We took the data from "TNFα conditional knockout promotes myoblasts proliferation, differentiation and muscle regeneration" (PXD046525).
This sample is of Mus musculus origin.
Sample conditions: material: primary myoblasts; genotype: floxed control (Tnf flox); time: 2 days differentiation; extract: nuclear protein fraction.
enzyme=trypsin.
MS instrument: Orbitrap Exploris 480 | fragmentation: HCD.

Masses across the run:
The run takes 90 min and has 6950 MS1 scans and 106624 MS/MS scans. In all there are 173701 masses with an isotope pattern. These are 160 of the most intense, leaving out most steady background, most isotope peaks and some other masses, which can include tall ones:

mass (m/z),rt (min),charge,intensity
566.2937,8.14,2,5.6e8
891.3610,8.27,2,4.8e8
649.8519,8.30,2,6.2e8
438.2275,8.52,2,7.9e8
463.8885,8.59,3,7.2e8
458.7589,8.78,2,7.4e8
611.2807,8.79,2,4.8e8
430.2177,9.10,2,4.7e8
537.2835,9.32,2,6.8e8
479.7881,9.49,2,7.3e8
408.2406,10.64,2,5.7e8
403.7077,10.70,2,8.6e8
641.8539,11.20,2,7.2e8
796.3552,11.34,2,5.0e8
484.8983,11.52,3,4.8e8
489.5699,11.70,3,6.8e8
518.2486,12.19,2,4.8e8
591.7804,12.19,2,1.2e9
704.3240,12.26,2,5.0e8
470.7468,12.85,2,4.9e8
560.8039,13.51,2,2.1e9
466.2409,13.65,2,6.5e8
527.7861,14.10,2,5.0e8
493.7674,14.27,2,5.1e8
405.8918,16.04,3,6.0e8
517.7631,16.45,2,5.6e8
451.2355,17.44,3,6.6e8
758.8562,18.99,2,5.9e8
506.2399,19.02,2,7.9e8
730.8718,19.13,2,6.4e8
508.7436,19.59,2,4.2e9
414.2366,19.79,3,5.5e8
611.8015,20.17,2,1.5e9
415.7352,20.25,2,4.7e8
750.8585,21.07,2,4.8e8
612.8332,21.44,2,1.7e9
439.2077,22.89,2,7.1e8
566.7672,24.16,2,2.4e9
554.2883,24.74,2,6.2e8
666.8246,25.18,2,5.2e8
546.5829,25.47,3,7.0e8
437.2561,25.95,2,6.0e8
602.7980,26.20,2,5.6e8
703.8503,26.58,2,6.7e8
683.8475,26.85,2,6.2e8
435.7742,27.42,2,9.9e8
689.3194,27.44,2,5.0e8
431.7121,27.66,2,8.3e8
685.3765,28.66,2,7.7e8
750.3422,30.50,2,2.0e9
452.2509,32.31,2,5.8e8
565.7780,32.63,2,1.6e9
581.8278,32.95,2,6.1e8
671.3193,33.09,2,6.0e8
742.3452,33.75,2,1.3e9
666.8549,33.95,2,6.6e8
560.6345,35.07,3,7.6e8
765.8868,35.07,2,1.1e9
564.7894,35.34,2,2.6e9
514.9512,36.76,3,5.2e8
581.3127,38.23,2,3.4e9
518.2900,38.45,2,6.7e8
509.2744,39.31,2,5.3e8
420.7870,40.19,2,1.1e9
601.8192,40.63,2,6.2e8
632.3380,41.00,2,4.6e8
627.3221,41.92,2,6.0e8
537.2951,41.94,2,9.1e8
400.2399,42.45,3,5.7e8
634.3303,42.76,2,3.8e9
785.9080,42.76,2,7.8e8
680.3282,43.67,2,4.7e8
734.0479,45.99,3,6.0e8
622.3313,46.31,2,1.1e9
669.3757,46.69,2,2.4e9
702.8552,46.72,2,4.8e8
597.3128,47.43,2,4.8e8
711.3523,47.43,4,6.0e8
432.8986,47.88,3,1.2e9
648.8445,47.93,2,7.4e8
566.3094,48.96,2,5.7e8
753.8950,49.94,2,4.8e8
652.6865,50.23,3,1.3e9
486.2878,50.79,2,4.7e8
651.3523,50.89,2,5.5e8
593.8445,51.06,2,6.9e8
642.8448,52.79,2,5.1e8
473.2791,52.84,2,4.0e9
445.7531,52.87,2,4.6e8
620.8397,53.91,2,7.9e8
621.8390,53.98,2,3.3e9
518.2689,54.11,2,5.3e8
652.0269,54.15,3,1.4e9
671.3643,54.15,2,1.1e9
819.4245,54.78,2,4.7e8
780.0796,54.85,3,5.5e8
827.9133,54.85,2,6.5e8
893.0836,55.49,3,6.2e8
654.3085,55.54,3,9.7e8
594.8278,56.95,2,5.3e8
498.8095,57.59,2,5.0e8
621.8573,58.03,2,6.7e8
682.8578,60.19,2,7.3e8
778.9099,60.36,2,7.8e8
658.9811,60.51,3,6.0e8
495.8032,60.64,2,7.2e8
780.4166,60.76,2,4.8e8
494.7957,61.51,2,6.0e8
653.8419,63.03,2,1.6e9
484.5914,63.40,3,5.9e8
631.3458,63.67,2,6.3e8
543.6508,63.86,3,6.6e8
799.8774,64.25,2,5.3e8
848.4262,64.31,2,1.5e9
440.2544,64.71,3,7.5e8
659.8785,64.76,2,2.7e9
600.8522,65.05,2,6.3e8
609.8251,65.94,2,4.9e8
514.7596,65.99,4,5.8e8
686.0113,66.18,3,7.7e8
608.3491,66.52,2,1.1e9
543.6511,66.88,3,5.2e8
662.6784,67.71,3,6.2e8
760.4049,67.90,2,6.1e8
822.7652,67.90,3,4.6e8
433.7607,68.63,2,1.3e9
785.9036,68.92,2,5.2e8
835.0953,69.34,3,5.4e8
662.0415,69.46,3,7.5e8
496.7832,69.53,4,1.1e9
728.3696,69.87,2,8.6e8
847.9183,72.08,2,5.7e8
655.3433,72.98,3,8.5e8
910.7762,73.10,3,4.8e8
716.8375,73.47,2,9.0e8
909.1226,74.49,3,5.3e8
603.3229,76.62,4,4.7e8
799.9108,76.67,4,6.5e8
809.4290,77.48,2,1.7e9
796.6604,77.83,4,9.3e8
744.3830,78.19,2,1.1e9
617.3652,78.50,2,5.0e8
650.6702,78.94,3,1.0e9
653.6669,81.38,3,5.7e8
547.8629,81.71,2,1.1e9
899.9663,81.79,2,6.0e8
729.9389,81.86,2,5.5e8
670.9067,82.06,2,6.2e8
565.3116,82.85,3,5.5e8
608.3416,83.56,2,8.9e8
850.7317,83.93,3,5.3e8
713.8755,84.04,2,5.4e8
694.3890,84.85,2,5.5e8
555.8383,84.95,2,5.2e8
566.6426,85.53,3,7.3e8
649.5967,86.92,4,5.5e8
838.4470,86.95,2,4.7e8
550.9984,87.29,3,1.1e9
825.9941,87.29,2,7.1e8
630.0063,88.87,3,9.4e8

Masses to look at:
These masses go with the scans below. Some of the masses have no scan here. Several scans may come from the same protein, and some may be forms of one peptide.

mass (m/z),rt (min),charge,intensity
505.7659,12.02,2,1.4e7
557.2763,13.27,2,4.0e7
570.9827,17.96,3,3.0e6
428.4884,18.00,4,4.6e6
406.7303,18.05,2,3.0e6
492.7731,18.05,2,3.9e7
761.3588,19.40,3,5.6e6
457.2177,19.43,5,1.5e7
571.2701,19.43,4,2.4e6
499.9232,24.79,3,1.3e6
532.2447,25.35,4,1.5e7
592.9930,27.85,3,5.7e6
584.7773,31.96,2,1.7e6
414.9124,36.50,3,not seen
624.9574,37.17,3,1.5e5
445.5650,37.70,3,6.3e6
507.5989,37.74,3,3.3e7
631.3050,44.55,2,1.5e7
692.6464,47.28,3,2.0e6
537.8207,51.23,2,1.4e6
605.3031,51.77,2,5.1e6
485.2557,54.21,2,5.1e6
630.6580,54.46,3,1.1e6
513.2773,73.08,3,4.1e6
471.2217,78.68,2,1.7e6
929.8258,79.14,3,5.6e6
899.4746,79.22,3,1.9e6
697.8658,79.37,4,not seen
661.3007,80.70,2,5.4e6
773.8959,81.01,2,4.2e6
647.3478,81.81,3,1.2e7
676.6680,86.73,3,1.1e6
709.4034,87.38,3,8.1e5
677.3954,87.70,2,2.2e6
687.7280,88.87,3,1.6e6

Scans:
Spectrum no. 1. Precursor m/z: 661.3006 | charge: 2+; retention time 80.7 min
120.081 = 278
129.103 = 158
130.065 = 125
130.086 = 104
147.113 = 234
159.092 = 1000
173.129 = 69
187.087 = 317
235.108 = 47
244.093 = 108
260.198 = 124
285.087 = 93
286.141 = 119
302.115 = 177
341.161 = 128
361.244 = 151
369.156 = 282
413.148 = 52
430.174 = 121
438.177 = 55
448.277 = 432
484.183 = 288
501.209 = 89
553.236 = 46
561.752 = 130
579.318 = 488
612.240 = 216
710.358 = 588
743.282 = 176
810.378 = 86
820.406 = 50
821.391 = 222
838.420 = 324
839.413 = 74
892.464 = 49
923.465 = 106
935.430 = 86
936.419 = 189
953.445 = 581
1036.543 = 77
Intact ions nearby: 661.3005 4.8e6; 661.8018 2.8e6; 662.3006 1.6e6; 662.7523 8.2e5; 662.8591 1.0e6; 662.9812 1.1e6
Interpreted peaks: 147.113 y1 +K, 260.198 y2 +L, 361.244 y3 +T, 448.277 y4 +S, 579.318 y5 +M, 710.358 y6 +M, 838.420 y7 +Q, 953.445 y8 +D, 369.156 b3 +[-17.0265]-QAW, 484.183 b4 +D, 612.240 b5 +Q, 743.282 b6 +M, 129.103 y1-H2O, 130.086 y1-NH3, 820.406 y7-H2O, 821.391 y7-NH3, 935.430 y8-H2O, 936.419 y8-NH3, 561.752 y9-NH3++, 341.161 a3, 244.093 DQ internal, 302.115 WD internal, 430.174 WDQ internal, 501.209 AWDQ internal, 159.092 W immonium
ID: [-17.0265]-QAWDQMMSTLK, 0.99
Source protein: Myb-binding protein 1A (Mybbp1a, Q7TPV4)

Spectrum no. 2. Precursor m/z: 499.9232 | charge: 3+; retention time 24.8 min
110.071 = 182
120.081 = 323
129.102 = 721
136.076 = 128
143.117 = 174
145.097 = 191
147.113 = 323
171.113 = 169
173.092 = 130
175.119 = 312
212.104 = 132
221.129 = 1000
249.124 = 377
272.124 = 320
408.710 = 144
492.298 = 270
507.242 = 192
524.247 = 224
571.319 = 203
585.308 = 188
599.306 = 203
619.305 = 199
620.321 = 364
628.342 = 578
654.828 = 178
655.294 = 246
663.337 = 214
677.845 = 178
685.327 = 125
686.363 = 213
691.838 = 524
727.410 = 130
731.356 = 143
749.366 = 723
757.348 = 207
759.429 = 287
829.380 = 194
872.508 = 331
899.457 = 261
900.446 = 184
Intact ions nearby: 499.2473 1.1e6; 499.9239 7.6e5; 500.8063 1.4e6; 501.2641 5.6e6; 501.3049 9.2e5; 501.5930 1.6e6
Interpreted peaks: nothing assigned
ID: unknown

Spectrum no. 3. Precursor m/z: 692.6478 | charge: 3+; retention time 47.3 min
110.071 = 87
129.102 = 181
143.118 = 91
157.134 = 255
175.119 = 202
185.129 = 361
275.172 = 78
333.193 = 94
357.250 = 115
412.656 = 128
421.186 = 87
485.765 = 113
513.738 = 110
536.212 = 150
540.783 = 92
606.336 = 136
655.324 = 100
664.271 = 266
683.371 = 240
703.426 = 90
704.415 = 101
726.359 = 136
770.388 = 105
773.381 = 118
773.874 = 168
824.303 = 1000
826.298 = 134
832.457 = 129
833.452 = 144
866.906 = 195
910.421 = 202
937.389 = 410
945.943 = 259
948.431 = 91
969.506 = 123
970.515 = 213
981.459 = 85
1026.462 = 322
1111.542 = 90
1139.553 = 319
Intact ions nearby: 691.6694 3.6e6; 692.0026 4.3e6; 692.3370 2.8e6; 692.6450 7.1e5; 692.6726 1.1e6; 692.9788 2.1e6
Interpreted peaks: 175.119 y1 +R, 421.186 y3 +MD, 536.212 y4 +D, 664.271 y5 +Q, 824.303 y6 +C[+57.0215], 412.656 y6++, 937.389 y7 +I, 655.324 b5, 726.359 b6 +A, 1026.462 b9 +QDG, 513.738 b9++, 1139.553 b10 +L, 110.071 H immonium
ID: ELHQFAQDGLIC[+57.0215]QDMDR, 0.99
Source protein: Nucleoporin NUP188 (Nup188, Q6ZQH8)

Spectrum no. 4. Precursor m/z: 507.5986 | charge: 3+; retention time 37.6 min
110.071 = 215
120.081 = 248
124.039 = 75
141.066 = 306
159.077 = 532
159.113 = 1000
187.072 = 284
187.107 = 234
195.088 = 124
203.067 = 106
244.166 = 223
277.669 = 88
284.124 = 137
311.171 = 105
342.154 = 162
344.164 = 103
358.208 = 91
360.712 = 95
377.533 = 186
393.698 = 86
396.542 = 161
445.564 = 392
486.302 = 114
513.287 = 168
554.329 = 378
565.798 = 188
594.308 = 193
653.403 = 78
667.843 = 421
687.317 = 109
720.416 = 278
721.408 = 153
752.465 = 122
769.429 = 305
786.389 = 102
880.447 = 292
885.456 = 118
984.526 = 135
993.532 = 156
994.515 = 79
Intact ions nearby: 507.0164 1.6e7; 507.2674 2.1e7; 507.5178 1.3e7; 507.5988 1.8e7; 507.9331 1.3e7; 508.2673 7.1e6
Interpreted peaks: 486.302 y4, 720.416 y6 +PH, 360.712 y6++, 880.447 y7 +C[+57.0215], 993.532 y8 +I, 565.798 y9++ +H, 594.308 y10++ +G, 396.542 y10+++, 667.843 y11++ +F, 445.564 y11+++, 187.107 b2 +SV, 159.113 a2, 195.088 GH internal, 342.154 FGH internal, 110.071 H immonium, 120.081 F immonium
ID: SVFGHIC[+57.0215]PHLTPR, 0.99
Source protein: Myb-binding protein 1A (Mybbp1a, Q7TPV4)

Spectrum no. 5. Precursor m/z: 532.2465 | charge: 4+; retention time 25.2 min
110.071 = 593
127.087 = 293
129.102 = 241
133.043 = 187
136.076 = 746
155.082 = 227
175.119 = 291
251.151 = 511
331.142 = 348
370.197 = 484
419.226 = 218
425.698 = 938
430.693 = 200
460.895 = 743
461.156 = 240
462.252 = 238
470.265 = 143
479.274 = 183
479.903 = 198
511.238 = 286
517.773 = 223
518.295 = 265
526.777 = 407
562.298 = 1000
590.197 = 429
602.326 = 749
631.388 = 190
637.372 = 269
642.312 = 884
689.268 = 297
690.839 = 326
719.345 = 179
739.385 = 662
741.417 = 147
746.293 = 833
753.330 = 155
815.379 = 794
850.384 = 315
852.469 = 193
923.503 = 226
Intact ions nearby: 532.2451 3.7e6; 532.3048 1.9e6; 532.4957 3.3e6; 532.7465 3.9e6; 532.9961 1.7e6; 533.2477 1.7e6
Interpreted peaks: 175.119 y1 +R, 602.326 y5, 739.385 y6 +H, 370.197 y6++, 852.469 y7 +L, 923.503 y8 +A, 462.252 y8++, 526.777 y9++ +E, 562.298 y10++ +A, 642.312 y11++ +C[+57.0215], 690.839 y12++ +P, 460.895 y12+++, 719.345 y13++ +G, 479.903 y13+++, 461.156 b3 +YC[+57.0215]H, 590.197 b4 +E, 689.268 b5 +V, 746.293 b6 +G, 517.773 y9-H2O++, 127.087 GP-CO internal, 155.082 GP internal, 251.151 LH internal, 110.071 H immonium, 133.043 C(cam) immonium, 136.076 Y immonium
ID: YC[+57.0215]HEVGPC[+57.0215]AEALHAQVER, 0.99
Source protein: Myb-binding protein 1A (Mybbp1a, Q7TPV4)

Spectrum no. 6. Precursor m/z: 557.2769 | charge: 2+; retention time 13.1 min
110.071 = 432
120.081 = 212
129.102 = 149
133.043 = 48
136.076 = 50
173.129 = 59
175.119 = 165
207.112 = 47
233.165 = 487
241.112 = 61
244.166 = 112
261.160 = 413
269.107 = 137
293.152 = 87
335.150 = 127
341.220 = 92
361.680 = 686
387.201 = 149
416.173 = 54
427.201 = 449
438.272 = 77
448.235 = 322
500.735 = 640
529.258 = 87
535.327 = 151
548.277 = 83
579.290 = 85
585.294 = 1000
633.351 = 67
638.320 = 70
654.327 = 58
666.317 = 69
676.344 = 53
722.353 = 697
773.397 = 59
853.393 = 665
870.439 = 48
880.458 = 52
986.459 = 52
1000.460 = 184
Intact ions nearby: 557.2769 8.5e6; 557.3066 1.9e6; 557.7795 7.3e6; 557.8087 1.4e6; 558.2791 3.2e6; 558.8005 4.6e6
Interpreted peaks: 175.119 y1 +R, 335.150 y2 +C[+57.0215], 448.235 y3 +L, 585.294 y4 +H, 293.152 y4++, 722.353 y5 +H, 361.680 y5++, 853.393 y6 +M, 427.201 y6++, 1000.460 y7 +F, 500.735 y7++, 261.160 b2 +IF, 529.258 b4 +MH, 666.317 b5 +H, 233.165 a2, 638.320 a5, 548.277 precursor-H2O++, 241.112 MH-CO internal, 269.107 MH internal, 416.173 FMH internal, 110.071 H immonium, 120.081 F immonium, 133.043 C(cam) immonium
ID: IFMHHLC[+57.0215]R, 0.99
Source protein: Myb-binding protein 1A (Mybbp1a, Q7TPV4)
Probable co-eluting peptide: GPSSHLPPPPK, 2+, precursor 557.31. Ions: 244.166 y2, 341.220 y3, 438.272 y4, 535.327 y5, 579.290 b6, 676.344 b7, 773.397 b8

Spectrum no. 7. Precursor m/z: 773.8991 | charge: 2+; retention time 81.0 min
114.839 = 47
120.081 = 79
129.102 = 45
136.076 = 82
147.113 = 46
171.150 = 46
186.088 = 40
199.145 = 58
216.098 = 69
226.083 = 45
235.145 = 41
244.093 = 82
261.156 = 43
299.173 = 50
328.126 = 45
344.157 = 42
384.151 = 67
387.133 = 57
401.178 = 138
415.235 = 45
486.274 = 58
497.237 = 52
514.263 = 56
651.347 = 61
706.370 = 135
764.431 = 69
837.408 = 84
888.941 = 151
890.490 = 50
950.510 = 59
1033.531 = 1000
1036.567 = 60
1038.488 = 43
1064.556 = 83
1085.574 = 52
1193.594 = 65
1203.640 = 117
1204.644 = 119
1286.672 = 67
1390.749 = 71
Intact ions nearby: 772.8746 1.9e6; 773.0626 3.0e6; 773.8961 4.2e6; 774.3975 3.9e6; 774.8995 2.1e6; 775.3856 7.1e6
Interpreted peaks: 706.370 y5, 837.408 y6 +M, 1033.531 y8 +PV, 1203.640 y10 +GL, 216.098 b2 +TN, 344.157 b3 +Q, 401.178 b4 +G, 514.263 b5 +L, 384.151 b4-NH3, 497.237 b5-NH3, 186.088 QG internal, 299.173 QGL internal, 120.081 F immonium, 1204.644 y10 isotope
ID: TNQGLPVMPTFWR, 0.99
Source protein: Myb-binding protein 1A (Mybbp1a, Q7TPV4)

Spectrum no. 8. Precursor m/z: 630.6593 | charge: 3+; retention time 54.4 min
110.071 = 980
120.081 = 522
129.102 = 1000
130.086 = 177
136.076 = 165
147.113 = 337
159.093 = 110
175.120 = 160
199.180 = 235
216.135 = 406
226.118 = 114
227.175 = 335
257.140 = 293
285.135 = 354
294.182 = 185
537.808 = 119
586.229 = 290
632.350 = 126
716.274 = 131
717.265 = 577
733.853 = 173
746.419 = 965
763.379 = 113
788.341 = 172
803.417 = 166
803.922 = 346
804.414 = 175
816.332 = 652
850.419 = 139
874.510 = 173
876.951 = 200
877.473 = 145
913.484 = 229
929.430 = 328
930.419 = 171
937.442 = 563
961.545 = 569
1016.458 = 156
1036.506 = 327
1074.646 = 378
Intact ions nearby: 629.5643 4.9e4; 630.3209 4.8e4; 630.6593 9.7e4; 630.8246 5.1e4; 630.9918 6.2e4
Interpreted peaks: 147.113 y1 +K, 294.182 y2 +F, 746.419 y6, 874.510 y7 +K, 961.545 y8 +S, 1074.646 y9 +I, 803.417 y14++, 876.951 y15++ +F, 285.135 b2 +HF, 586.229 b5 +GEN[+0.9840], 717.265 b6 +M, 816.332 b7 +V, 929.430 b8 +I, 1016.458 b9 +S, 129.102 y1-H2O, 130.086 y1-NH3, 632.350 y5-NH3, 733.853 b13-NH3++, 257.140 a2, 788.341 a7, 216.135 SK internal, 226.118 PQ internal, 110.071 H immonium, 120.081 F immonium
ID: HFGEN[+0.9840]MVISKPQNLFK, 0.95
Source protein: Myb-binding protein 1A (Mybbp1a, Q7TPV4)

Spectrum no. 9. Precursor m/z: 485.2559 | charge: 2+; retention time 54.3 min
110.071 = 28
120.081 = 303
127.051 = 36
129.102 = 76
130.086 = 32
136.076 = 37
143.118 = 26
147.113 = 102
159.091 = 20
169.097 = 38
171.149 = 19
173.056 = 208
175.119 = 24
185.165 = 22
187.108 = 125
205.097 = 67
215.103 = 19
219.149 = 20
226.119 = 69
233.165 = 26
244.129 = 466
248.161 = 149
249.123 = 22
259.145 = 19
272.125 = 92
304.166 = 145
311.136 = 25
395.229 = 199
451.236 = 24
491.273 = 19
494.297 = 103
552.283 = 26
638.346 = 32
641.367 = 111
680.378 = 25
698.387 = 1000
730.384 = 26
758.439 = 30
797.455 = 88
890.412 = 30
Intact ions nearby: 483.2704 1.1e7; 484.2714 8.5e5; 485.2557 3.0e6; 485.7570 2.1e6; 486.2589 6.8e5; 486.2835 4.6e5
Interpreted peaks: 147.113 y1 +K, 248.161 y2 +T, 395.229 y3 +F, 494.297 y4 +V, 641.367 y5 +F, 698.387 y6 +G, 797.455 y7 +V, 173.056 b2 +GN[+0.9840], 272.125 b3 +V, 129.102 y1-H2O, 130.086 y1-NH3, 680.378 y6-H2O, 311.136 b4-H2O, 244.129 a3, 187.108 N[+0.9840]V-CO internal, 205.097 GF internal, 215.103 N[+0.9840]V internal, 249.123 FT internal, 304.166 VGF internal, 451.236 GFVF internal, 120.081 F immonium
ID: GN[+0.9840]VGFVFTK, 0.98
Source protein: Large ribosomal subunit protein uL10 (Rplp0, P14869)

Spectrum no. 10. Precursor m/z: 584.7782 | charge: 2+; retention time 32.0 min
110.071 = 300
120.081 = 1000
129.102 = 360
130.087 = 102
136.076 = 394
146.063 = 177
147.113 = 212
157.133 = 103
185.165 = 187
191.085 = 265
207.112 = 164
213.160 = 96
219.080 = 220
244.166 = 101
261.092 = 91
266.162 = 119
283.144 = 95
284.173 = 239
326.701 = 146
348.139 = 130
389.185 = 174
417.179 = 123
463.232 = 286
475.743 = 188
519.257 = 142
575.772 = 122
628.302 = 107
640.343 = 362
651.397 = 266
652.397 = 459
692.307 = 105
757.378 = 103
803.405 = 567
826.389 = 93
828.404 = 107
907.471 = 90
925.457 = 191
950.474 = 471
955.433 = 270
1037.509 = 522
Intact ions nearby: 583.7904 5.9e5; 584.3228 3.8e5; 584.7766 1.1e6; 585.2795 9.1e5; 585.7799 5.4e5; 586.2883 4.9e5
Interpreted peaks: 147.113 y1 +K, 284.173 y2 +H, 640.343 y5 +NEL, 803.405 y6 +Y, 950.474 y7 +F, 475.743 y7++, 1037.509 y8 +S, 519.257 y8++, 219.080 b2 +MS, 129.102 y1-H2O, 130.087 y1-NH3, 266.162 y2-H2O, 348.139 b3-H2O, 191.085 a2, 575.772 precursor-H2O++, 110.071 H immonium, 120.081 F immonium, 136.076 Y immonium
ID: MSFYNELHK, 0.99
Source protein: Nucleoporin NUP188 (Nup188, Q6ZQH8)

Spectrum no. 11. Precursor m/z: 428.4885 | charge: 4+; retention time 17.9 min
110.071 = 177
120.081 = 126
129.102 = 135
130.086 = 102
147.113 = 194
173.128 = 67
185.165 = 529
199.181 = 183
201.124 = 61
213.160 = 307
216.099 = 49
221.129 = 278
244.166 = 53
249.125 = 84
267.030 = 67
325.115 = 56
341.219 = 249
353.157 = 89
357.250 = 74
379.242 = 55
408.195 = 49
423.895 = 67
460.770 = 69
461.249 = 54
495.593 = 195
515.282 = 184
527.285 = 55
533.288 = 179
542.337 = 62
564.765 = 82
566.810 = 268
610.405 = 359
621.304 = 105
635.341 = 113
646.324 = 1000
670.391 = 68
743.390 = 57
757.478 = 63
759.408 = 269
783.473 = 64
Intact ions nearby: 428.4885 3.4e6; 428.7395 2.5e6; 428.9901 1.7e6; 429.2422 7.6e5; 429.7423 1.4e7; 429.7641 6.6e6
Interpreted peaks: 147.113 y1 +K, 357.250 y3 +PI, 670.391 y6 +QGQ, 783.473 y7 +L, 460.770 y8++ +H, 566.810 y10++ +PN[+0.9840], 635.341 y11++ +H, 423.895 y11+++, 495.593 y13+++ +SQ, 533.288 y14+++ +L, 129.102 y1-H2O, 130.086 y1-NH3, 199.181 a2, 353.157 SQH internal, 110.071 H immonium
ID: ILSQHPN[+0.9840]HLQGQPIK, 0.95
Source protein: Myb-binding protein 1A (Mybbp1a, Q7TPV4)

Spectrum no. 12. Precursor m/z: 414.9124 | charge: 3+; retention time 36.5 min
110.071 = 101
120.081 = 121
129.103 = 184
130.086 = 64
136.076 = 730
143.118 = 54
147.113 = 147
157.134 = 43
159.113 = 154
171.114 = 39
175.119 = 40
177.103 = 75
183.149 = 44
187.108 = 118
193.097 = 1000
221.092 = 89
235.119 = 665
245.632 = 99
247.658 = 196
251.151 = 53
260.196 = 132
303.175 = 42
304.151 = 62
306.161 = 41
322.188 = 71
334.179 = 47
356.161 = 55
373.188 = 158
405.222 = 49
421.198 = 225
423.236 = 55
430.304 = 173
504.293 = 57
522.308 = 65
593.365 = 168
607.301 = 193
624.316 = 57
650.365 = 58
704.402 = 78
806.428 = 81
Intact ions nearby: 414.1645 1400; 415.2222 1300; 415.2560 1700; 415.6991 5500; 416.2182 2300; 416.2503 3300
Interpreted peaks: 147.113 y1 +K, 260.196 y2 +L, 430.304 y4 +GL, 593.365 y5 +Y, 322.188 b3 +ALH, 423.236 b4 +T, 522.308 b5 +V, 650.365 b6 +Q, 129.103 y1-H2O, 130.086 y1-NH3, 704.402 y6-NH3, 405.222 b4-H2O, 504.293 b5-H2O, 157.134 a2, 334.179 YGL internal, 110.071 H immonium, 136.076 Y immonium
ID: ALHTVQYGLLK, 0.99
Source protein: Nucleoporin NUP188 (Nup188, Q6ZQH8)

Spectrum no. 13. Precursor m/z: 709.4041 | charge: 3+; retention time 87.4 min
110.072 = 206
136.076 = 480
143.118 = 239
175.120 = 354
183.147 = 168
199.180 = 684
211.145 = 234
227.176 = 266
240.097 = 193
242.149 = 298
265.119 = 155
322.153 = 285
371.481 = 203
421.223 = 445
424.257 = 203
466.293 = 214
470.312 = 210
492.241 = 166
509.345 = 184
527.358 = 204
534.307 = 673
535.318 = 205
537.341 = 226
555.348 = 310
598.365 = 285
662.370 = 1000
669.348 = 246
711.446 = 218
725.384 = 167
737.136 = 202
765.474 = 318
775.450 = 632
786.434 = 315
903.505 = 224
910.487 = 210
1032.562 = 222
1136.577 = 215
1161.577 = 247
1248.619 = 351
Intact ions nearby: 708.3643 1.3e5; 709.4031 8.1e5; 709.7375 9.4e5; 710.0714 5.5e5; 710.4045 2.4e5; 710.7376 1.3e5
Interpreted peaks: 175.120 y1 +R, 322.153 y2 +M[+15.9949], 421.223 y3 +V, 534.307 y4 +L, 662.370 y5 +Q, 775.450 y6 +L, 903.505 y7 +Q, 1032.562 y8 +E, 1161.577 y9 +E, 1248.619 y10 +S, 786.434 y13++ +PLL, 227.176 b2 +LL, 555.348 b6, 765.474 b8 +PL, 470.312 y4-CH4SO, 598.365 y5-CH4SO, 424.257 b5-H2O, 537.341 b6-H2O, 199.180 a2, 527.358 a6, 183.147 LP-CO internal, 211.145 LP internal, 242.149 QL internal, 669.348 PLLSEE internal
ID: LLGASLPLLSEEQLQLVM[+15.9949]R, 0.99
Source protein: Myb-binding protein 1A (Mybbp1a, Q7TPV4)

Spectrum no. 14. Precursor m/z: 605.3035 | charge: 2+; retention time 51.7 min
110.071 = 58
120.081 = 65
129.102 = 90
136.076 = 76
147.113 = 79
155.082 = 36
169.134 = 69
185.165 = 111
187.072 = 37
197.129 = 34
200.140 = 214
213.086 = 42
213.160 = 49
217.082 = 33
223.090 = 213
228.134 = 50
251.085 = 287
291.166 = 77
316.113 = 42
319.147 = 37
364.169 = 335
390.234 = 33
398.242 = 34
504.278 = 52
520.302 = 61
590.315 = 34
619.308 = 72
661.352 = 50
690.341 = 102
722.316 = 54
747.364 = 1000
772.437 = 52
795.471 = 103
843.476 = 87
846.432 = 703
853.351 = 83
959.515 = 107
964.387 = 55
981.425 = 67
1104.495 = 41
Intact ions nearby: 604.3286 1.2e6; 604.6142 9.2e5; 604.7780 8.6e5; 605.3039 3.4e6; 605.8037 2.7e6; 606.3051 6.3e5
Interpreted peaks: 147.113 y1 +K, 291.166 y3 +GS, 390.234 y4 +V, 504.278 y5 +N, 619.308 y6 +D, 690.341 y7 +A, 747.364 y8 +G, 846.432 y9 +V, 959.515 y10 +I, 251.085 b2 +CF, 364.169 b3 +I, 129.102 y1-H2O, 223.090 a2, 185.165 IV-CO internal, 187.072 AD internal, 213.160 IV internal, 228.134 VGA internal, 120.081 F immonium
ID: CFIVGADNVGSK, 0.99
Source protein: Large ribosomal subunit protein uL10 (Rplp0, P14869)

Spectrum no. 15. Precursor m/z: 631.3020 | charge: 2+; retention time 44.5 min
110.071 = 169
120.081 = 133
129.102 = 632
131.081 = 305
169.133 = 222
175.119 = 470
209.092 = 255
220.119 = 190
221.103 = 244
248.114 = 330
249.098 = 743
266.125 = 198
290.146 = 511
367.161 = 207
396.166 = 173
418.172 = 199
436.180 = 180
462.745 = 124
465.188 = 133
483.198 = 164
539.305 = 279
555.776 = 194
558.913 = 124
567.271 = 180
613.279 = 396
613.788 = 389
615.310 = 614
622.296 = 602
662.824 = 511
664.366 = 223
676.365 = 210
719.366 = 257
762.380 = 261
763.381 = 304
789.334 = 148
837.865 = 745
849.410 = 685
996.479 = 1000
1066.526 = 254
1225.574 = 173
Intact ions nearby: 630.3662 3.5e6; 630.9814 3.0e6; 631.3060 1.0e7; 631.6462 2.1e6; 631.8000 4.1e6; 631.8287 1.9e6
Interpreted peaks: 175.119 y1 +R, 290.146 y2 +D, 615.310 y5 +PLD, 762.380 y6 +F, 849.410 y7 +S, 996.479 y8 +F, 567.271 y9++ +H, 266.125 b2 +QH, 248.114 b2-H2O, 249.098 b2-NH3, 396.166 b3-NH3, 483.198 b4-NH3, 622.296 precursor-H2O++, 110.071 H immonium, 120.081 F immonium
ID: QHFSFPLDDR, 0.99
Source protein: Myb-binding protein 1A (Mybbp1a, Q7TPV4)

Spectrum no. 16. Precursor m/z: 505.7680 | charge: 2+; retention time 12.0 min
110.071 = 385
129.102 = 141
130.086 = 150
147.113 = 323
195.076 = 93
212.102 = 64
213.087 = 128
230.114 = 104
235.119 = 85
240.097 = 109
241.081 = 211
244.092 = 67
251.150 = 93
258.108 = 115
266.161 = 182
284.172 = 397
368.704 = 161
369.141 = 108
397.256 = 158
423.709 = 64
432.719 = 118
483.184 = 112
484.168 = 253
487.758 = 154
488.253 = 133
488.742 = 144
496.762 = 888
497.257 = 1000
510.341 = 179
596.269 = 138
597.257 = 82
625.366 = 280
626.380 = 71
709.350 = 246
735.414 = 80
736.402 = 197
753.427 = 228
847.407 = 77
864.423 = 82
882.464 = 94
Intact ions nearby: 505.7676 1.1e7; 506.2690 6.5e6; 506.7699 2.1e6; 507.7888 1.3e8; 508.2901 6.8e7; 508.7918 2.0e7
Interpreted peaks: 147.113 y1 +K, 284.172 y2 +H, 397.256 y3 +L, 510.341 y4 +L, 625.366 y5 +D, 753.427 y6 +Q, 882.464 y7 +E, 258.108 b2 +QE, 864.423 b7, 432.719 b7++, 129.102 y1-H2O, 130.086 y1-NH3, 266.161 y2-H2O, 735.414 y6-H2O, 736.402 y6-NH3, 368.704 y6-NH3++, 240.097 b2-H2O, 241.081 b2-NH3, 369.141 b3-NH3, 483.184 b4-H2O, 484.168 b4-NH3, 596.269 b5-H2O, 597.257 b5-NH3, 709.350 b6-H2O, 423.709 b7-H2O++, 230.114 a2, 496.762 precursor-H2O++, 497.257 precursor-NH3++, 244.092 QD internal, 251.150 LH internal, 110.071 H immonium
ID: QEQDLLHK, 0.99
Source protein: Myb-binding protein 1A (Mybbp1a, Q7TPV4)

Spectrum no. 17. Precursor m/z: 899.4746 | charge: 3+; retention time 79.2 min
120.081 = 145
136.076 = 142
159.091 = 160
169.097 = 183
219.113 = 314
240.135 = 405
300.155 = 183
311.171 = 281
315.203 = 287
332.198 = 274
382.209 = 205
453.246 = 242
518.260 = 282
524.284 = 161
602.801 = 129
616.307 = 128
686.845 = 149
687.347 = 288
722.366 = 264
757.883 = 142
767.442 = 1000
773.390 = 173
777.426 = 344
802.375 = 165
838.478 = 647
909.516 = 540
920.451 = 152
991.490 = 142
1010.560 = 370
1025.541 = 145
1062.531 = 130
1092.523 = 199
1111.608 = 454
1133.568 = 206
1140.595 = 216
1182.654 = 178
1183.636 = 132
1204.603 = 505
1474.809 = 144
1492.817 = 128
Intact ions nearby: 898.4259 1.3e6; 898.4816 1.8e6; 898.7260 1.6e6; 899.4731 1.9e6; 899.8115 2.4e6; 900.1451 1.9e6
Interpreted peaks: 315.203 y3 +PAK, 767.442 y9, 838.478 y10 +A, 909.516 y11 +A, 1010.560 y12 +T, 1111.608 y13 +T, 1182.654 y14 +A, 1492.817 y18, 219.113 b2 +AF, 332.198 b3 +L, 518.260 b5 +AD, 773.390 b8 +PSA, 920.451 b9 +F, 991.490 b10 +A, 1062.531 b11 +A, 1133.568 b12 +A, 1204.603 b13 +A, 1474.809 y18-H2O, 169.097 AP internal, 240.135 AAP internal, 300.155 LAD internal, 311.171 AAAP internal, 382.209 PAAAA internal, 453.246 PAAAAA internal, 120.081 F immonium
ID: AFLADPSAFAAAAPAAAATTAAPAAAAAPAK, 0.99
Source protein: Large ribosomal subunit protein uL10 (Rplp0, P14869)

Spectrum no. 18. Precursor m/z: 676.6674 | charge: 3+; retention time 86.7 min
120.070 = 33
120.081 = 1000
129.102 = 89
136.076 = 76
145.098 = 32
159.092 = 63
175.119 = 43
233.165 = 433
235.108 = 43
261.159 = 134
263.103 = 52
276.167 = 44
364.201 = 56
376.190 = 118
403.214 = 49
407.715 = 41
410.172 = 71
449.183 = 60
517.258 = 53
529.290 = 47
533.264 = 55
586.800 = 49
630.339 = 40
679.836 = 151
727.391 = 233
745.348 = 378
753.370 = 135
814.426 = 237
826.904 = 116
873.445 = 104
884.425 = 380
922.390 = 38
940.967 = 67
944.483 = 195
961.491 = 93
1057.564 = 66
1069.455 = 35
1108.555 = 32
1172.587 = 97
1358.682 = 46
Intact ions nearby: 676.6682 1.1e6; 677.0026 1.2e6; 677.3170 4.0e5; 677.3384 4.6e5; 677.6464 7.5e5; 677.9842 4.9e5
Interpreted peaks: 175.119 y1 +R, 276.167 y2 +T, 533.264 y4 +QE, 745.348 y6 +PD, 873.445 y7 +K, 944.483 y8 +A, 1057.564 y9 +I, 529.290 y9++, 1172.587 y10 +D, 586.800 y10++, 1358.682 y11 +W, 679.836 y11++, 753.370 y12++ +F, 826.904 y13++ +F, 884.425 y14++ +D, 940.967 y15++ +L, 261.159 b2 +FL, 376.190 b3 +D, 233.165 a2, 235.108 DF-CO internal, 263.103 DF internal, 410.172 DFF internal, 449.183 FWD internal, 120.081 F immonium, 159.092 W immonium
ID: FLDFFWDIAKPDQETR, 0.99
Source protein: Myb-binding protein 1A (Mybbp1a, Q7TPV4)

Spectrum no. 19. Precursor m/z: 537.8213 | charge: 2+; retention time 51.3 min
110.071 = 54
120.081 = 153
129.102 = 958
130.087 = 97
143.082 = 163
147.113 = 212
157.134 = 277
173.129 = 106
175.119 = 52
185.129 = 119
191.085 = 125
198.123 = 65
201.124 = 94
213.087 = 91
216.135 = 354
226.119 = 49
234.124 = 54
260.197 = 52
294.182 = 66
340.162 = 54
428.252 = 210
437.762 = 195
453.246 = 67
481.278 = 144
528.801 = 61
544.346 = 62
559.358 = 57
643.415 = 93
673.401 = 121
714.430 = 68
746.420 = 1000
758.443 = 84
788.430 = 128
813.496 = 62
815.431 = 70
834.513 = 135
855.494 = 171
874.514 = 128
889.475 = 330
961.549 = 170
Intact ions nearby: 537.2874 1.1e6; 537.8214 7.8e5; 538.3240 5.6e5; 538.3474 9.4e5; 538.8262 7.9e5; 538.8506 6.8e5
Compared with scan 8, the neutral mass is about 815.33 Da lighter. Recurring here: that scan's y1, y2, y6, y7 and y8. Moved by the same mass: that scan's b9 to 201.124 (b2 here).
Interpreted peaks: 147.113 y1 +K, 294.182 y2 +F, 746.420 y6, 874.514 y7 +K, 437.762 y7++, 961.549 y8 +S, 481.278 y8++, 201.124 b2 +IS, 129.102 y1-H2O, 130.087 y1-NH3, 173.129 a2, 340.162 PQN internal, 453.246 PQNL internal, 120.081 F immonium
ID: ISKPQNLFK, 0.99
Source protein: Myb-binding protein 1A (Mybbp1a, Q7TPV4)

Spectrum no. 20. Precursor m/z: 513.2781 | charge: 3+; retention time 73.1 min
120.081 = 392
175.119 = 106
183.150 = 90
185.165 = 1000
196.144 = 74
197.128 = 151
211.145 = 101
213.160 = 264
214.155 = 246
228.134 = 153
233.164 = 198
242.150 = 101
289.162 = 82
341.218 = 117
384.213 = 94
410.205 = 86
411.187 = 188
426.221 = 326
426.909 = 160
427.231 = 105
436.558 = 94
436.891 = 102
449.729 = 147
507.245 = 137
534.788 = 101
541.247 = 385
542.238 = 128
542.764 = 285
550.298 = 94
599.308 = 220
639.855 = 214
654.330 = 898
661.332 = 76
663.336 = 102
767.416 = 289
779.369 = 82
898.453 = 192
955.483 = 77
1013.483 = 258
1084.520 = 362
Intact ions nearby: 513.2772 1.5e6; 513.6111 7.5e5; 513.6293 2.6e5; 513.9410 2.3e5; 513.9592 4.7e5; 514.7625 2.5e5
Interpreted peaks: 175.119 y1 +R, 289.162 y2 +N, 426.221 y3 +H, 541.247 y4 +N[+0.9840], 654.330 y5 +L, 767.416 y6 +L, 384.213 y6++, 898.453 y7 +M, 449.729 y7++, 1013.483 y8 +D, 507.245 y8++, 1084.520 y9 +A, 542.764 y9++, 599.308 y10++ +L, 663.336 y11++ +Q, 213.160 b2 +LV, 341.218 b3 +Q, 185.165 a2, 214.155 QL-CO internal, 228.134 VQ internal, 242.150 QL internal
ID: LVQLADMLLN[+0.9840]HNR, 0.99
Source protein: Myb-binding protein 1A (Mybbp1a, Q7TPV4)

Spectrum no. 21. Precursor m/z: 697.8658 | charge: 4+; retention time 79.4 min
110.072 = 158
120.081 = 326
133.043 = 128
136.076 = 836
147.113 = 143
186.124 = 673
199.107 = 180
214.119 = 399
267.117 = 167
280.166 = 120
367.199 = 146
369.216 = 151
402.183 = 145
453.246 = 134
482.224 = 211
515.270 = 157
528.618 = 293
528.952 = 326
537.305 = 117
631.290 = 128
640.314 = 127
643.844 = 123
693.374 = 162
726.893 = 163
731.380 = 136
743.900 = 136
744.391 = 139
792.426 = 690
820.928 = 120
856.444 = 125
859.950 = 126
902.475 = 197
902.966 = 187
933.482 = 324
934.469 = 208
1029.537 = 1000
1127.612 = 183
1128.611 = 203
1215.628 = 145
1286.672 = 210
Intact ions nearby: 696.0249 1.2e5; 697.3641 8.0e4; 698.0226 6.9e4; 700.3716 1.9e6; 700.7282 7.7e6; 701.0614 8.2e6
Interpreted peaks: 147.113 y1 +K, 367.199 y3 +GY, 482.224 y4 +N[+0.9840], 1029.537 y9, 515.270 y9++, 1128.611 y10 +V, 1215.628 y11 +S, 1286.672 y12 +A, 643.844 y12++, 693.374 y13++ +V, 743.900 y14++ +T, 792.426 y15++ +P, 528.618 y15+++, 902.475 y17++ +GY, 214.119 b2 +NV, 631.290 b6, 453.246 b5-H2O, 186.124 a2, 199.107 PT internal, 369.216 PTVA internal, 402.183 C[+57.0215]LQ internal, 110.072 H immonium, 133.043 C(cam) immonium, 136.076 Y immonium, 528.952 y15+++ isotope
ID: NVASVC[+57.0215]LQIGYPTVASVPHSIIN[+0.9840]GYK, 0.98
Source protein: Large ribosomal subunit protein uL10 (Rplp0, P14869)

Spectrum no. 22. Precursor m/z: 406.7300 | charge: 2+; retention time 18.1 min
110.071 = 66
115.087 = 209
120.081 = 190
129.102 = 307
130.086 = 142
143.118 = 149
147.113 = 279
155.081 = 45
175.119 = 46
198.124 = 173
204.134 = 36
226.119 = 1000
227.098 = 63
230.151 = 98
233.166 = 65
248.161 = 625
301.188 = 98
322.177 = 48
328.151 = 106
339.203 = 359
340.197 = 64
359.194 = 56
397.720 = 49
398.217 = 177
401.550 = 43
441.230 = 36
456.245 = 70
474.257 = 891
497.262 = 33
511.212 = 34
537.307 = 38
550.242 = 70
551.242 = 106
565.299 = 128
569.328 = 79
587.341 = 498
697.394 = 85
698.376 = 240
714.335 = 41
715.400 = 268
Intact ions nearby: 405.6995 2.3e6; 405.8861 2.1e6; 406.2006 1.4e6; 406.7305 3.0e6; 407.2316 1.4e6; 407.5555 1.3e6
Interpreted peaks: 147.113 y1 +K, 248.161 y2 +T, 474.257 y4 +PE, 587.341 y5 +I, 715.400 y6 +Q, 226.119 b2 +PQ, 339.203 b3 +I, 565.299 b5 +PE, 129.102 y1-H2O, 130.086 y1-NH3, 230.151 y2-H2O, 359.194 y3-H2O, 456.245 y4-H2O, 569.328 y5-H2O, 697.394 y6-H2O, 698.376 y6-NH3, 322.177 b3-NH3, 198.124 a2, 537.307 a5, 397.720 precursor-H2O++, 398.217 precursor-NH3++, 328.151 PET internal
ID: PQIPETK, 0.99
Source protein: Myb-binding protein 1A (Mybbp1a, Q7TPV4)

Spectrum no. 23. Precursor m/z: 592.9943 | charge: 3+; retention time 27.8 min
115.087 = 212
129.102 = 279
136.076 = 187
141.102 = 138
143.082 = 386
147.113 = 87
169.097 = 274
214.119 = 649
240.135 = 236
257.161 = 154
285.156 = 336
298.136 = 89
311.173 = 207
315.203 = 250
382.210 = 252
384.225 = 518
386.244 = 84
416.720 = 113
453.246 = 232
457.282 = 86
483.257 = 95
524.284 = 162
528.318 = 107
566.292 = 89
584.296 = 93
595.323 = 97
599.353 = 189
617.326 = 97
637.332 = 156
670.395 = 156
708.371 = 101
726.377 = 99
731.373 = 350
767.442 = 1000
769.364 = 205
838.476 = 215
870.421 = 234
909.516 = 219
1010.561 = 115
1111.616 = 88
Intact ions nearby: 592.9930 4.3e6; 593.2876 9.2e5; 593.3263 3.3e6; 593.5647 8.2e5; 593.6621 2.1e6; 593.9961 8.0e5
Relative to scan 17, the neutral mass is about 919.44 Da lighter. Recurring here: that scan's y3, y9, y10, y11, y12 and y13. Shifted by that mass: that scan's b13 to 285.156 (b4 here).
Interpreted peaks: 147.113 y1 +K, 315.203 y3 +PA, 386.244 y4 +A, 457.282 y5 +A, 528.318 y6 +A, 599.353 y7 +A, 670.395 y8 +A, 767.442 y9 +P, 384.225 y9++, 838.476 y10 +A, 909.516 y11 +A, 1010.561 y12 +T, 1111.616 y13 +T, 143.082 b2 +AA, 214.119 b3 +A, 285.156 b4 +A, 382.210 b5 +P, 453.246 b6 +A, 524.284 b7 +A, 595.323 b8 +A, 129.102 y1-H2O, 115.087 a2, 257.161 a4, 141.102 AP-CO internal, 169.097 AP internal, 240.135 AAP internal, 311.173 AAAP internal, 483.257 PAAAAT internal
ID: AAAAPAAAATTAAPAAAAAPAK, 0.99
Source protein: Large ribosomal subunit protein uL10 (Rplp0, P14869)

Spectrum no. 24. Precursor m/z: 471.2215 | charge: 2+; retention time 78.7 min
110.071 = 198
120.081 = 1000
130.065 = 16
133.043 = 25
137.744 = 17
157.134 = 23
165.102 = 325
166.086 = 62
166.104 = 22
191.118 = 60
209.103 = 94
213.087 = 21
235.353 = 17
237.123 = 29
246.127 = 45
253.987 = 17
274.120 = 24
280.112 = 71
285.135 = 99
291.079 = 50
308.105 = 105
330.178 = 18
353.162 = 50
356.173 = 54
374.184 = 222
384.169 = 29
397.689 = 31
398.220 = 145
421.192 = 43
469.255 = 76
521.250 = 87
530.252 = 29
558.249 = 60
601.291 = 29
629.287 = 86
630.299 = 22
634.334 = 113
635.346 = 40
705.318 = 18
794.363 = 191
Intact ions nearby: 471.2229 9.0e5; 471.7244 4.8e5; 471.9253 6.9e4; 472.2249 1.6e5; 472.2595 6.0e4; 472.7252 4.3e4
Interpreted peaks: 166.086 y1 +F, 237.123 y2 +A, 374.184 y3 +H, 521.250 y4 +F, 634.334 y5 +L, 794.363 y6 +C[+57.0215], 397.689 y6++, 308.105 b2 +FC[+57.0215], 421.192 b3 +L, 705.318 b5 +FH, 353.162 b5++, 356.173 y3-H2O, 280.112 a2, 209.103 HA internal, 246.127 C[+57.0215]L-CO internal, 274.120 C[+57.0215]L internal, 285.135 FH internal, 398.220 LFH internal, 469.255 LFHA internal, 558.249 C[+57.0215]LFH internal, 110.071 H immonium, 120.081 F immonium, 133.043 C(cam) immonium
ID: FC[+57.0215]LFHAF, 0.99
Source protein: Myb-binding protein 1A (Mybbp1a, Q7TPV4)

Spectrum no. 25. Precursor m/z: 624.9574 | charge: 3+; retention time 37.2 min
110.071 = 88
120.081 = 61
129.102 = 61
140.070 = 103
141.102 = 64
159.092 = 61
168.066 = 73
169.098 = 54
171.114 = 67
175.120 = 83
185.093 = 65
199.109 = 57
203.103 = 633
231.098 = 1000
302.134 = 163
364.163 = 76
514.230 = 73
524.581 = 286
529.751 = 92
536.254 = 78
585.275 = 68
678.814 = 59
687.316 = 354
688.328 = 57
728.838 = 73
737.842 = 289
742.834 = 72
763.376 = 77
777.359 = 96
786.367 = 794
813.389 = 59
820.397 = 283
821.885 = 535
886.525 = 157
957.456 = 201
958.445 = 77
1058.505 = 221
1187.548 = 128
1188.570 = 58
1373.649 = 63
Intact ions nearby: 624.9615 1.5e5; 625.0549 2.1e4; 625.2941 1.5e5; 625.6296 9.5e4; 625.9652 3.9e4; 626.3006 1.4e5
Interpreted peaks: 175.120 y1 +R, 536.254 y4 +MTE, 763.376 y6 +NL, 820.397 y7 +G, 957.456 y8 +H, 1058.505 y9 +T, 529.751 y9++, 1187.548 y10 +E, 687.316 y11++ +W, 737.842 y12++ +T, 786.367 y13++ +P, 524.581 y13+++, 821.885 y14++ +A, 231.098 b2 +TE, 302.134 b3 +A, 585.275 y10-H2O++, 728.838 y12-H2O++, 777.359 y13-H2O++, 203.103 a2, 141.102 AP-CO internal, 169.098 AP internal, 171.114 PT-CO internal, 199.109 PT internal, 514.230 PTWE internal, 110.071 H immonium, 159.092 W immonium
ID: TEAPTWETHGNLMTER, 0.99
Source protein: Nucleoporin NUP188 (Nup188, Q6ZQH8)

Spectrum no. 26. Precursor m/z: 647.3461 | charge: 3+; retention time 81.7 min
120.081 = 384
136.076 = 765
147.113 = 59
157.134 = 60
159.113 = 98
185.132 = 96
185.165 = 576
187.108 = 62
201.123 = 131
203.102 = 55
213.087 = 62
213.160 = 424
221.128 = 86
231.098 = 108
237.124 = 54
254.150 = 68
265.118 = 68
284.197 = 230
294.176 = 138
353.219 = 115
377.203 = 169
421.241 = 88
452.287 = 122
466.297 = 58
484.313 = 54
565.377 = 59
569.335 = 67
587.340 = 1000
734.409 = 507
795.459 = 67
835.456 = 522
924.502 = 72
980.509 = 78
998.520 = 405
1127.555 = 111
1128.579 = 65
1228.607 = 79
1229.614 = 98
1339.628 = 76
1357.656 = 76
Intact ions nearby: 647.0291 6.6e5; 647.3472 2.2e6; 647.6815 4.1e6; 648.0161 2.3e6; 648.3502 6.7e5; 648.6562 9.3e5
Interpreted peaks: 147.113 y1 +K, 377.203 y3 +TE, 587.340 y5 +PL, 294.176 y5++, 734.409 y6 +F, 835.456 y7 +T, 998.520 y8 +Y, 1127.555 y9 +E, 1228.607 y10 +T, 1357.656 y11 +E, 213.160 b2 +VL, 284.197 b3 +A, 484.313 b5 +LS, 569.335 y5-H2O, 980.509 y8-H2O, 795.459 b8-H2O, 924.502 b9-H2O, 185.165 a2, 159.113 SV-CO internal, 187.108 SV internal, 201.123 LS internal, 203.102 ET-CO internal, 213.087 ET-H2O internal, 231.098 ET internal, 237.124 YT-CO internal, 265.118 YT internal, 120.081 F immonium, 136.076 Y immonium, 1229.614 y10 isotope
ID: VLALSVETEYTFPLTEK, 0.99
Source protein: Large ribosomal subunit protein uL10 (Rplp0, P14869)

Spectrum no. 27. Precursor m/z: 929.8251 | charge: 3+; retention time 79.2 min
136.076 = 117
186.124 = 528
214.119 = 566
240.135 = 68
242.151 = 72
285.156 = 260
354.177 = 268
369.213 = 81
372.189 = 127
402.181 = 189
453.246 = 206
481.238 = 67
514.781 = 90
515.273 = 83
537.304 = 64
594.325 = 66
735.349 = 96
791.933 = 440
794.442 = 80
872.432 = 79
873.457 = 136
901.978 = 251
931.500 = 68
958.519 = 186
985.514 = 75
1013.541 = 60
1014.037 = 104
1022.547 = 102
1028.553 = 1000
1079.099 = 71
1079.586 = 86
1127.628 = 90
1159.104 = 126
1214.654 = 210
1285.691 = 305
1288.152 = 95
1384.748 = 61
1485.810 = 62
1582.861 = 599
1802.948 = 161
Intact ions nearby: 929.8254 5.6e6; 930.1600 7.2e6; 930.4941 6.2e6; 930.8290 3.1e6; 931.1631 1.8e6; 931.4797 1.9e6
Relative to scan 21, this peptide measures about 0.98 Da lighter. Recurring here: that scan's b2. Moved by the same mass, divided by the ion's charge: scan 21's y4 to 481.238, y9 to 1028.553, y9++ to 514.781, y10 to 1127.628, y11 to 1214.654.
Interpreted peaks: 481.238 y4, 594.325 y5 +I, 794.442 y7 +SI, 931.500 y8 +H, 1028.553 y9 +P, 514.781 y9++, 1127.628 y10 +V, 1214.654 y11 +S, 1285.691 y12 +A, 1384.748 y13 +V, 1485.810 y14 +T, 1582.861 y15 +P, 791.933 y15++, 1802.948 y17 +GY, 901.978 y17++, 958.519 y18++ +I, 1022.547 y19++ +Q, 1079.099 y20++ +L, 1159.104 y21++ +C[+57.0215], 214.119 b2 +NV, 285.156 b3 +A, 372.189 b4 +S, 872.432 b8, 985.514 b9 +I, 1013.541 y19-H2O++, 1014.037 y19-NH3++, 354.177 b4-H2O, 453.246 b5-H2O, 186.124 a2, 242.151 LQ internal, 369.213 PTVA internal, 402.181 C[+57.0215]LQ internal, 136.076 Y immonium
ID: NVASVC[+57.0215]LQIGYPTVASVPHSIINGYK, 0.99
Source protein: Large ribosomal subunit protein uL10 (Rplp0, P14869)

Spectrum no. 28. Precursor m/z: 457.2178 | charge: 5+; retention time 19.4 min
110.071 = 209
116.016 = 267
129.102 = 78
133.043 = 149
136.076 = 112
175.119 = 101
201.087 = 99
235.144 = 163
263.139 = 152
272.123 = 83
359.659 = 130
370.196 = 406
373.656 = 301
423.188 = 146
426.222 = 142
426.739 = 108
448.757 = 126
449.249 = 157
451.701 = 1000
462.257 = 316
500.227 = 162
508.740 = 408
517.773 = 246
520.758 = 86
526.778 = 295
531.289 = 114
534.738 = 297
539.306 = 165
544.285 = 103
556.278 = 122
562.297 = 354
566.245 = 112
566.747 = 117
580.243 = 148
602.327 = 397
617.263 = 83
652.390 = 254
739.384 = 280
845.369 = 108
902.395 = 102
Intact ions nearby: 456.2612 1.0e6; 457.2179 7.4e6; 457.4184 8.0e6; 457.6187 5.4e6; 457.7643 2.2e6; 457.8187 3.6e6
Against scan 5, this peptide measures about 156.10 Da heavier. The peaks in common include scan 5's y1, y5, y6, y6++, y8++, y9++ and y10++. Shifted by that mass: that scan's b3 to 617.263 (b4 here), b5 to 845.369 (b6 here), b6 to 902.395 (b7 here).
Interpreted peaks: 175.119 y1 +R, 531.289 y4 +QVE, 602.327 y5 +A, 739.384 y6 +H, 370.196 y6++, 426.739 y7++ +L, 462.257 y8++ +A, 526.778 y9++ +E, 562.297 y10++ +A, 617.263 b4, 373.656 b5++ +E, 845.369 b6 +V, 423.188 b6++, 902.395 b7 +G, 451.701 b7++, 500.227 b8++ +P, 580.243 b9++ +C[+57.0215], 517.773 y9-H2O++, 201.087 AE internal, 272.123 AEA internal, 110.071 H immonium, 133.043 C(cam) immonium, 136.076 Y immonium
ID: RYC[+57.0215]HEVGPC[+57.0215]AEALHAQVER, 0.99
Source protein: Myb-binding protein 1A (Mybbp1a, Q7TPV4)

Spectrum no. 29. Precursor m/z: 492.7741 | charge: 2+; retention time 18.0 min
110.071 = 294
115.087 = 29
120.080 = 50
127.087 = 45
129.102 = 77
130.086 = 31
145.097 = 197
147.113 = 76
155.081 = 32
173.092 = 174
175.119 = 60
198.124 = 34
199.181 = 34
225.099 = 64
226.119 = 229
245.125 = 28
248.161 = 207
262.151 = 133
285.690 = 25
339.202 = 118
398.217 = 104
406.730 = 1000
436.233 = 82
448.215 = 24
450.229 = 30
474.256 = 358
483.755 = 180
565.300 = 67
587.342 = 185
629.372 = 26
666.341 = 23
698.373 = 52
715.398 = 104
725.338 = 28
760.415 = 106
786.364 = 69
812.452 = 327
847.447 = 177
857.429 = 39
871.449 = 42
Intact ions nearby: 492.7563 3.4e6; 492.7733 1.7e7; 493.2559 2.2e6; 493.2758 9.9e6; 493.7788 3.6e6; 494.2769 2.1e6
Relative to scan 22, the neutral mass is about 172.09 Da heavier. The two peak together, so the shorter may have broken off the longer in the ion source. The peaks in common include scan 22's y1, y2, y4, y5 and y6.
Interpreted peaks: 147.113 y1 +K, 248.161 y2 +T, 474.256 y4 +PE, 587.342 y5 +I, 715.398 y6 +Q, 812.452 y7 +P, 406.730 y7++, 173.092 b2 +AT, 129.102 y1-H2O, 130.086 y1-NH3, 698.373 y6-NH3, 398.217 y7-NH3++, 155.081 b2-H2O, 145.097 a2, 198.124 PQ-CO internal, 226.119 PQ internal, 339.202 PQI internal, 565.300 PQIPE internal
ID: ATPQIPETK, 0.99
Source protein: Myb-binding protein 1A (Mybbp1a, Q7TPV4)

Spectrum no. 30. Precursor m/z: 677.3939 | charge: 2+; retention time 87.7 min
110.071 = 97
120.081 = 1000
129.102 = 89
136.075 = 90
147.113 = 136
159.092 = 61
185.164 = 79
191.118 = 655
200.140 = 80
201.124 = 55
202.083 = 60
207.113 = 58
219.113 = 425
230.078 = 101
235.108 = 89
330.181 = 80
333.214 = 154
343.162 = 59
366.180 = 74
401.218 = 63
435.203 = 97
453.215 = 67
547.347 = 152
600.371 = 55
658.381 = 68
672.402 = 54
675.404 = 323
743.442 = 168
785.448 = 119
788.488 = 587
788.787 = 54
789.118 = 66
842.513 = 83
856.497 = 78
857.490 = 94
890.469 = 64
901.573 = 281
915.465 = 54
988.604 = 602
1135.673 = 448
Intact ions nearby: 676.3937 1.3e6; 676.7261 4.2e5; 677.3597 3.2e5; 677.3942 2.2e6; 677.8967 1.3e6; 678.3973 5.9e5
Interpreted peaks: 147.113 y1 +K, 333.214 y3 +SV, 547.347 y5 +TL, 675.404 y6 +Q, 788.488 y7 +L, 901.573 y8 +L, 988.604 y9 +S, 1135.673 y10 +F, 219.113 b2 +AF, 366.180 b3 +F, 453.215 b4 +S, 129.102 y1-H2O, 658.381 y6-NH3, 435.203 b4-H2O, 890.469 b8-H2O, 191.118 a2, 201.124 SL internal, 207.113 FS-CO internal, 235.108 FS internal, 120.081 F immonium
ID: AFFSLLQTLSVK, 0.99
Source protein: Myb-binding protein 1A (Mybbp1a, Q7TPV4)

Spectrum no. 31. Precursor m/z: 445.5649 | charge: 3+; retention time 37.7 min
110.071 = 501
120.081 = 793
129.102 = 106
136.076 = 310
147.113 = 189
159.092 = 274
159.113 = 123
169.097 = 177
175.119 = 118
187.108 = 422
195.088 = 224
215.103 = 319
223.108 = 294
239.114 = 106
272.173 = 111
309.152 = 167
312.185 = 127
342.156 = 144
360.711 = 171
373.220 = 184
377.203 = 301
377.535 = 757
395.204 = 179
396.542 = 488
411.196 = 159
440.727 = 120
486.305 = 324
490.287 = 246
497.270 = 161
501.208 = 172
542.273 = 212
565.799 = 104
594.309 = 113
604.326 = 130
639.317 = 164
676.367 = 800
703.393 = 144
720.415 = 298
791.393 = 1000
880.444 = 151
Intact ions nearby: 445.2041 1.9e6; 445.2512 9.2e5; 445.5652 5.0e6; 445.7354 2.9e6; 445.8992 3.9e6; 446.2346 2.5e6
Compared with scan 4, this peptide measures about 186.10 Da lighter. Shared peaks include scan 4's y4, y6, y6++, y7, y9++, y10++ and y10+++.
Interpreted peaks: 175.119 y1 +R, 272.173 y2 +P, 373.220 y3 +T, 486.305 y4 +L, 312.185 y5++ +H, 720.415 y6 +P, 360.711 y6++, 880.444 y7 +C[+57.0215], 440.727 y7++, 497.270 y8++ +I, 565.799 y9++ +H, 377.535 y9+++, 594.309 y10++ +G, 396.542 y10+++, 342.156 b3 +FGH, 703.393 y6-NH3, 110.071 H immonium, 120.081 F immonium
ID: FGHIC[+57.0215]PHLTPR, 0.99
Source protein: Myb-binding protein 1A (Mybbp1a, Q7TPV4)

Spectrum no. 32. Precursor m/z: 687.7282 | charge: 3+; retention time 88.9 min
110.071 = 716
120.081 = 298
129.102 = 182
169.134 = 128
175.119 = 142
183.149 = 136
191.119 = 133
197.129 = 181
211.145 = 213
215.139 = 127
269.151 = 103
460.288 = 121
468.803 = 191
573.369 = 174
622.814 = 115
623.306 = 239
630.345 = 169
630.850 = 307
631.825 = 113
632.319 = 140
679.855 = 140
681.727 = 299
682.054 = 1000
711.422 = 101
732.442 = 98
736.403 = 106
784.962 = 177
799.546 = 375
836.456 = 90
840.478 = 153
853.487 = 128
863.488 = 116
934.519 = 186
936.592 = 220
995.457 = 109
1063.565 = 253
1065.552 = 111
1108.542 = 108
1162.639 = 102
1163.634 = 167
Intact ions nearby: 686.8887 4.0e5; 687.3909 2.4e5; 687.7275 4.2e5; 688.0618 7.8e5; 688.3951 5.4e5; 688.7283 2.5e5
Interpreted peaks: 175.119 y1 +R, 460.288 y4 +TLA, 573.369 y5 +L, 799.546 y7 +LL, 936.592 y8 +H, 468.803 y8++, 711.422 y13++, 784.962 y14++ +F, 853.487 y15++ +H, 631.825 b11++, 623.306 b5-NH3, 995.457 b9-NH3, 1108.542 b10-NH3, 622.814 b11-H2O++, 679.855 b12-NH3++, 681.727 precursor-H2O+++, 682.054 precursor-NH3+++, 197.129 LT-H2O internal, 215.139 LT internal, 110.071 H immonium, 120.081 F immonium
ID: QNLHFTEAALHLLLTLAR, 0.90
Source protein: Nucleoporin NUP188 (Nup188, Q6ZQH8)

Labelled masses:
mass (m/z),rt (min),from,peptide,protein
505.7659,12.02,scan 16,QEQDLLHK,Mybbp1a
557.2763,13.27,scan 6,IFMHHLC[+57.0215]R,Mybbp1a
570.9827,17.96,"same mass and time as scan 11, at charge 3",ILSQHPN[+0.9840]HLQGQPIK,Mybbp1a
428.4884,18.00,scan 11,ILSQHPN[+0.9840]HLQGQPIK,Mybbp1a
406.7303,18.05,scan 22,PQIPETK,Mybbp1a
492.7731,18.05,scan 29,ATPQIPETK,Mybbp1a
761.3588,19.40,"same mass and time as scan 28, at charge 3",RYC[+57.0215]HEVGPC[+57.0215]AEALHAQVER,Mybbp1a
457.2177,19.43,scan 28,RYC[+57.0215]HEVGPC[+57.0215]AEALHAQVER,Mybbp1a
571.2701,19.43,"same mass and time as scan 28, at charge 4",RYC[+57.0215]HEVGPC[+57.0215]AEALHAQVER,Mybbp1a
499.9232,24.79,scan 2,unlabelled,-
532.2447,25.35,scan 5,YC[+57.0215]HEVGPC[+57.0215]AEALHAQVER,Mybbp1a
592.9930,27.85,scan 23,AAAAPAAAATTAAPAAAAAPAK,Rplp0
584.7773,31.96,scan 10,MSFYNELHK,Nup188
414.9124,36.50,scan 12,ALHTVQYGLLK,Nup188
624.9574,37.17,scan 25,TEAPTWETHGNLMTER,Nup188
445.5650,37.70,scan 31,FGHIC[+57.0215]PHLTPR,Mybbp1a
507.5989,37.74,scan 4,SVFGHIC[+57.0215]PHLTPR,Mybbp1a
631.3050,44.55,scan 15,QHFSFPLDDR,Mybbp1a
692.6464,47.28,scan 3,ELHQFAQDGLIC[+57.0215]QDMDR,Nup188
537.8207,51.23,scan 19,ISKPQNLFK,Mybbp1a
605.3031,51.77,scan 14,CFIVGADNVGSK,Rplp0
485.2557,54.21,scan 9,GN[+0.9840]VGFVFTK,Rplp0
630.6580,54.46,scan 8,HFGEN[+0.9840]MVISKPQNLFK,Mybbp1a
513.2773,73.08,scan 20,LVQLADMLLN[+0.9840]HNR,Mybbp1a
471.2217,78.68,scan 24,FC[+57.0215]LFHAF,Mybbp1a
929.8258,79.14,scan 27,NVASVC[+57.0215]LQIGYPTVASVPHSIINGYK,Rplp0
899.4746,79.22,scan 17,AFLADPSAFAAAAPAAAATTAAPAAAAAPAK,Rplp0
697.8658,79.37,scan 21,NVASVC[+57.0215]LQIGYPTVASVPHSIIN[+0.9840]GYK,Rplp0
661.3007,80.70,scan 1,[-17.0265]-QAWDQMMSTLK,Mybbp1a
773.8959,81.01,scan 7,TNQGLPVMPTFWR,Mybbp1a
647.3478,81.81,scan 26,VLALSVETEYTFPLTEK,Rplp0
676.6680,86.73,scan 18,FLDFFWDIAKPDQETR,Mybbp1a
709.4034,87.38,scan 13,LLGASLPLLSEEQLQLVM[+15.9949]R,Mybbp1a
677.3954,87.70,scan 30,AFFSLLQTLSVK,Mybbp1a
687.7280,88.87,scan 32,QNLHFTEAALHLLLTLAR,Nup188

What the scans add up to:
- Scans 1, 4, 5, 6, 7, 8, 11, 13, 15, 16, 18, 19, 20, 22, 24, 28, 29, 30 and 31: 19 peptides of Myb-binding protein 1A (Mybbp1a, Q7TPV4). These scans cover residues 33-48, 163-177, 306-324, 330-345, 379-391, 476-482, 488-506, 514-525, 543-555, 569-579, 670-682, 867-874, 878-885 and 888-906 of its 1344 residues.
- Scans 3, 10, 12, 25 and 32: 5 peptides of Nucleoporin NUP188 (Nup188, Q6ZQH8). These scans cover residues 183-198, 292-308, 471-479, 1328-1345 and 1556-1566 of its 1759 residues.
- Scans 9, 14, 17, 21, 23, 26 and 27: 6 peptides of Large ribosomal subunit protein uL10 (Rplp0, P14869). These scans cover residues 27-38, 84-92, 221-246, 248-264 and 267-297 of its 317 residues.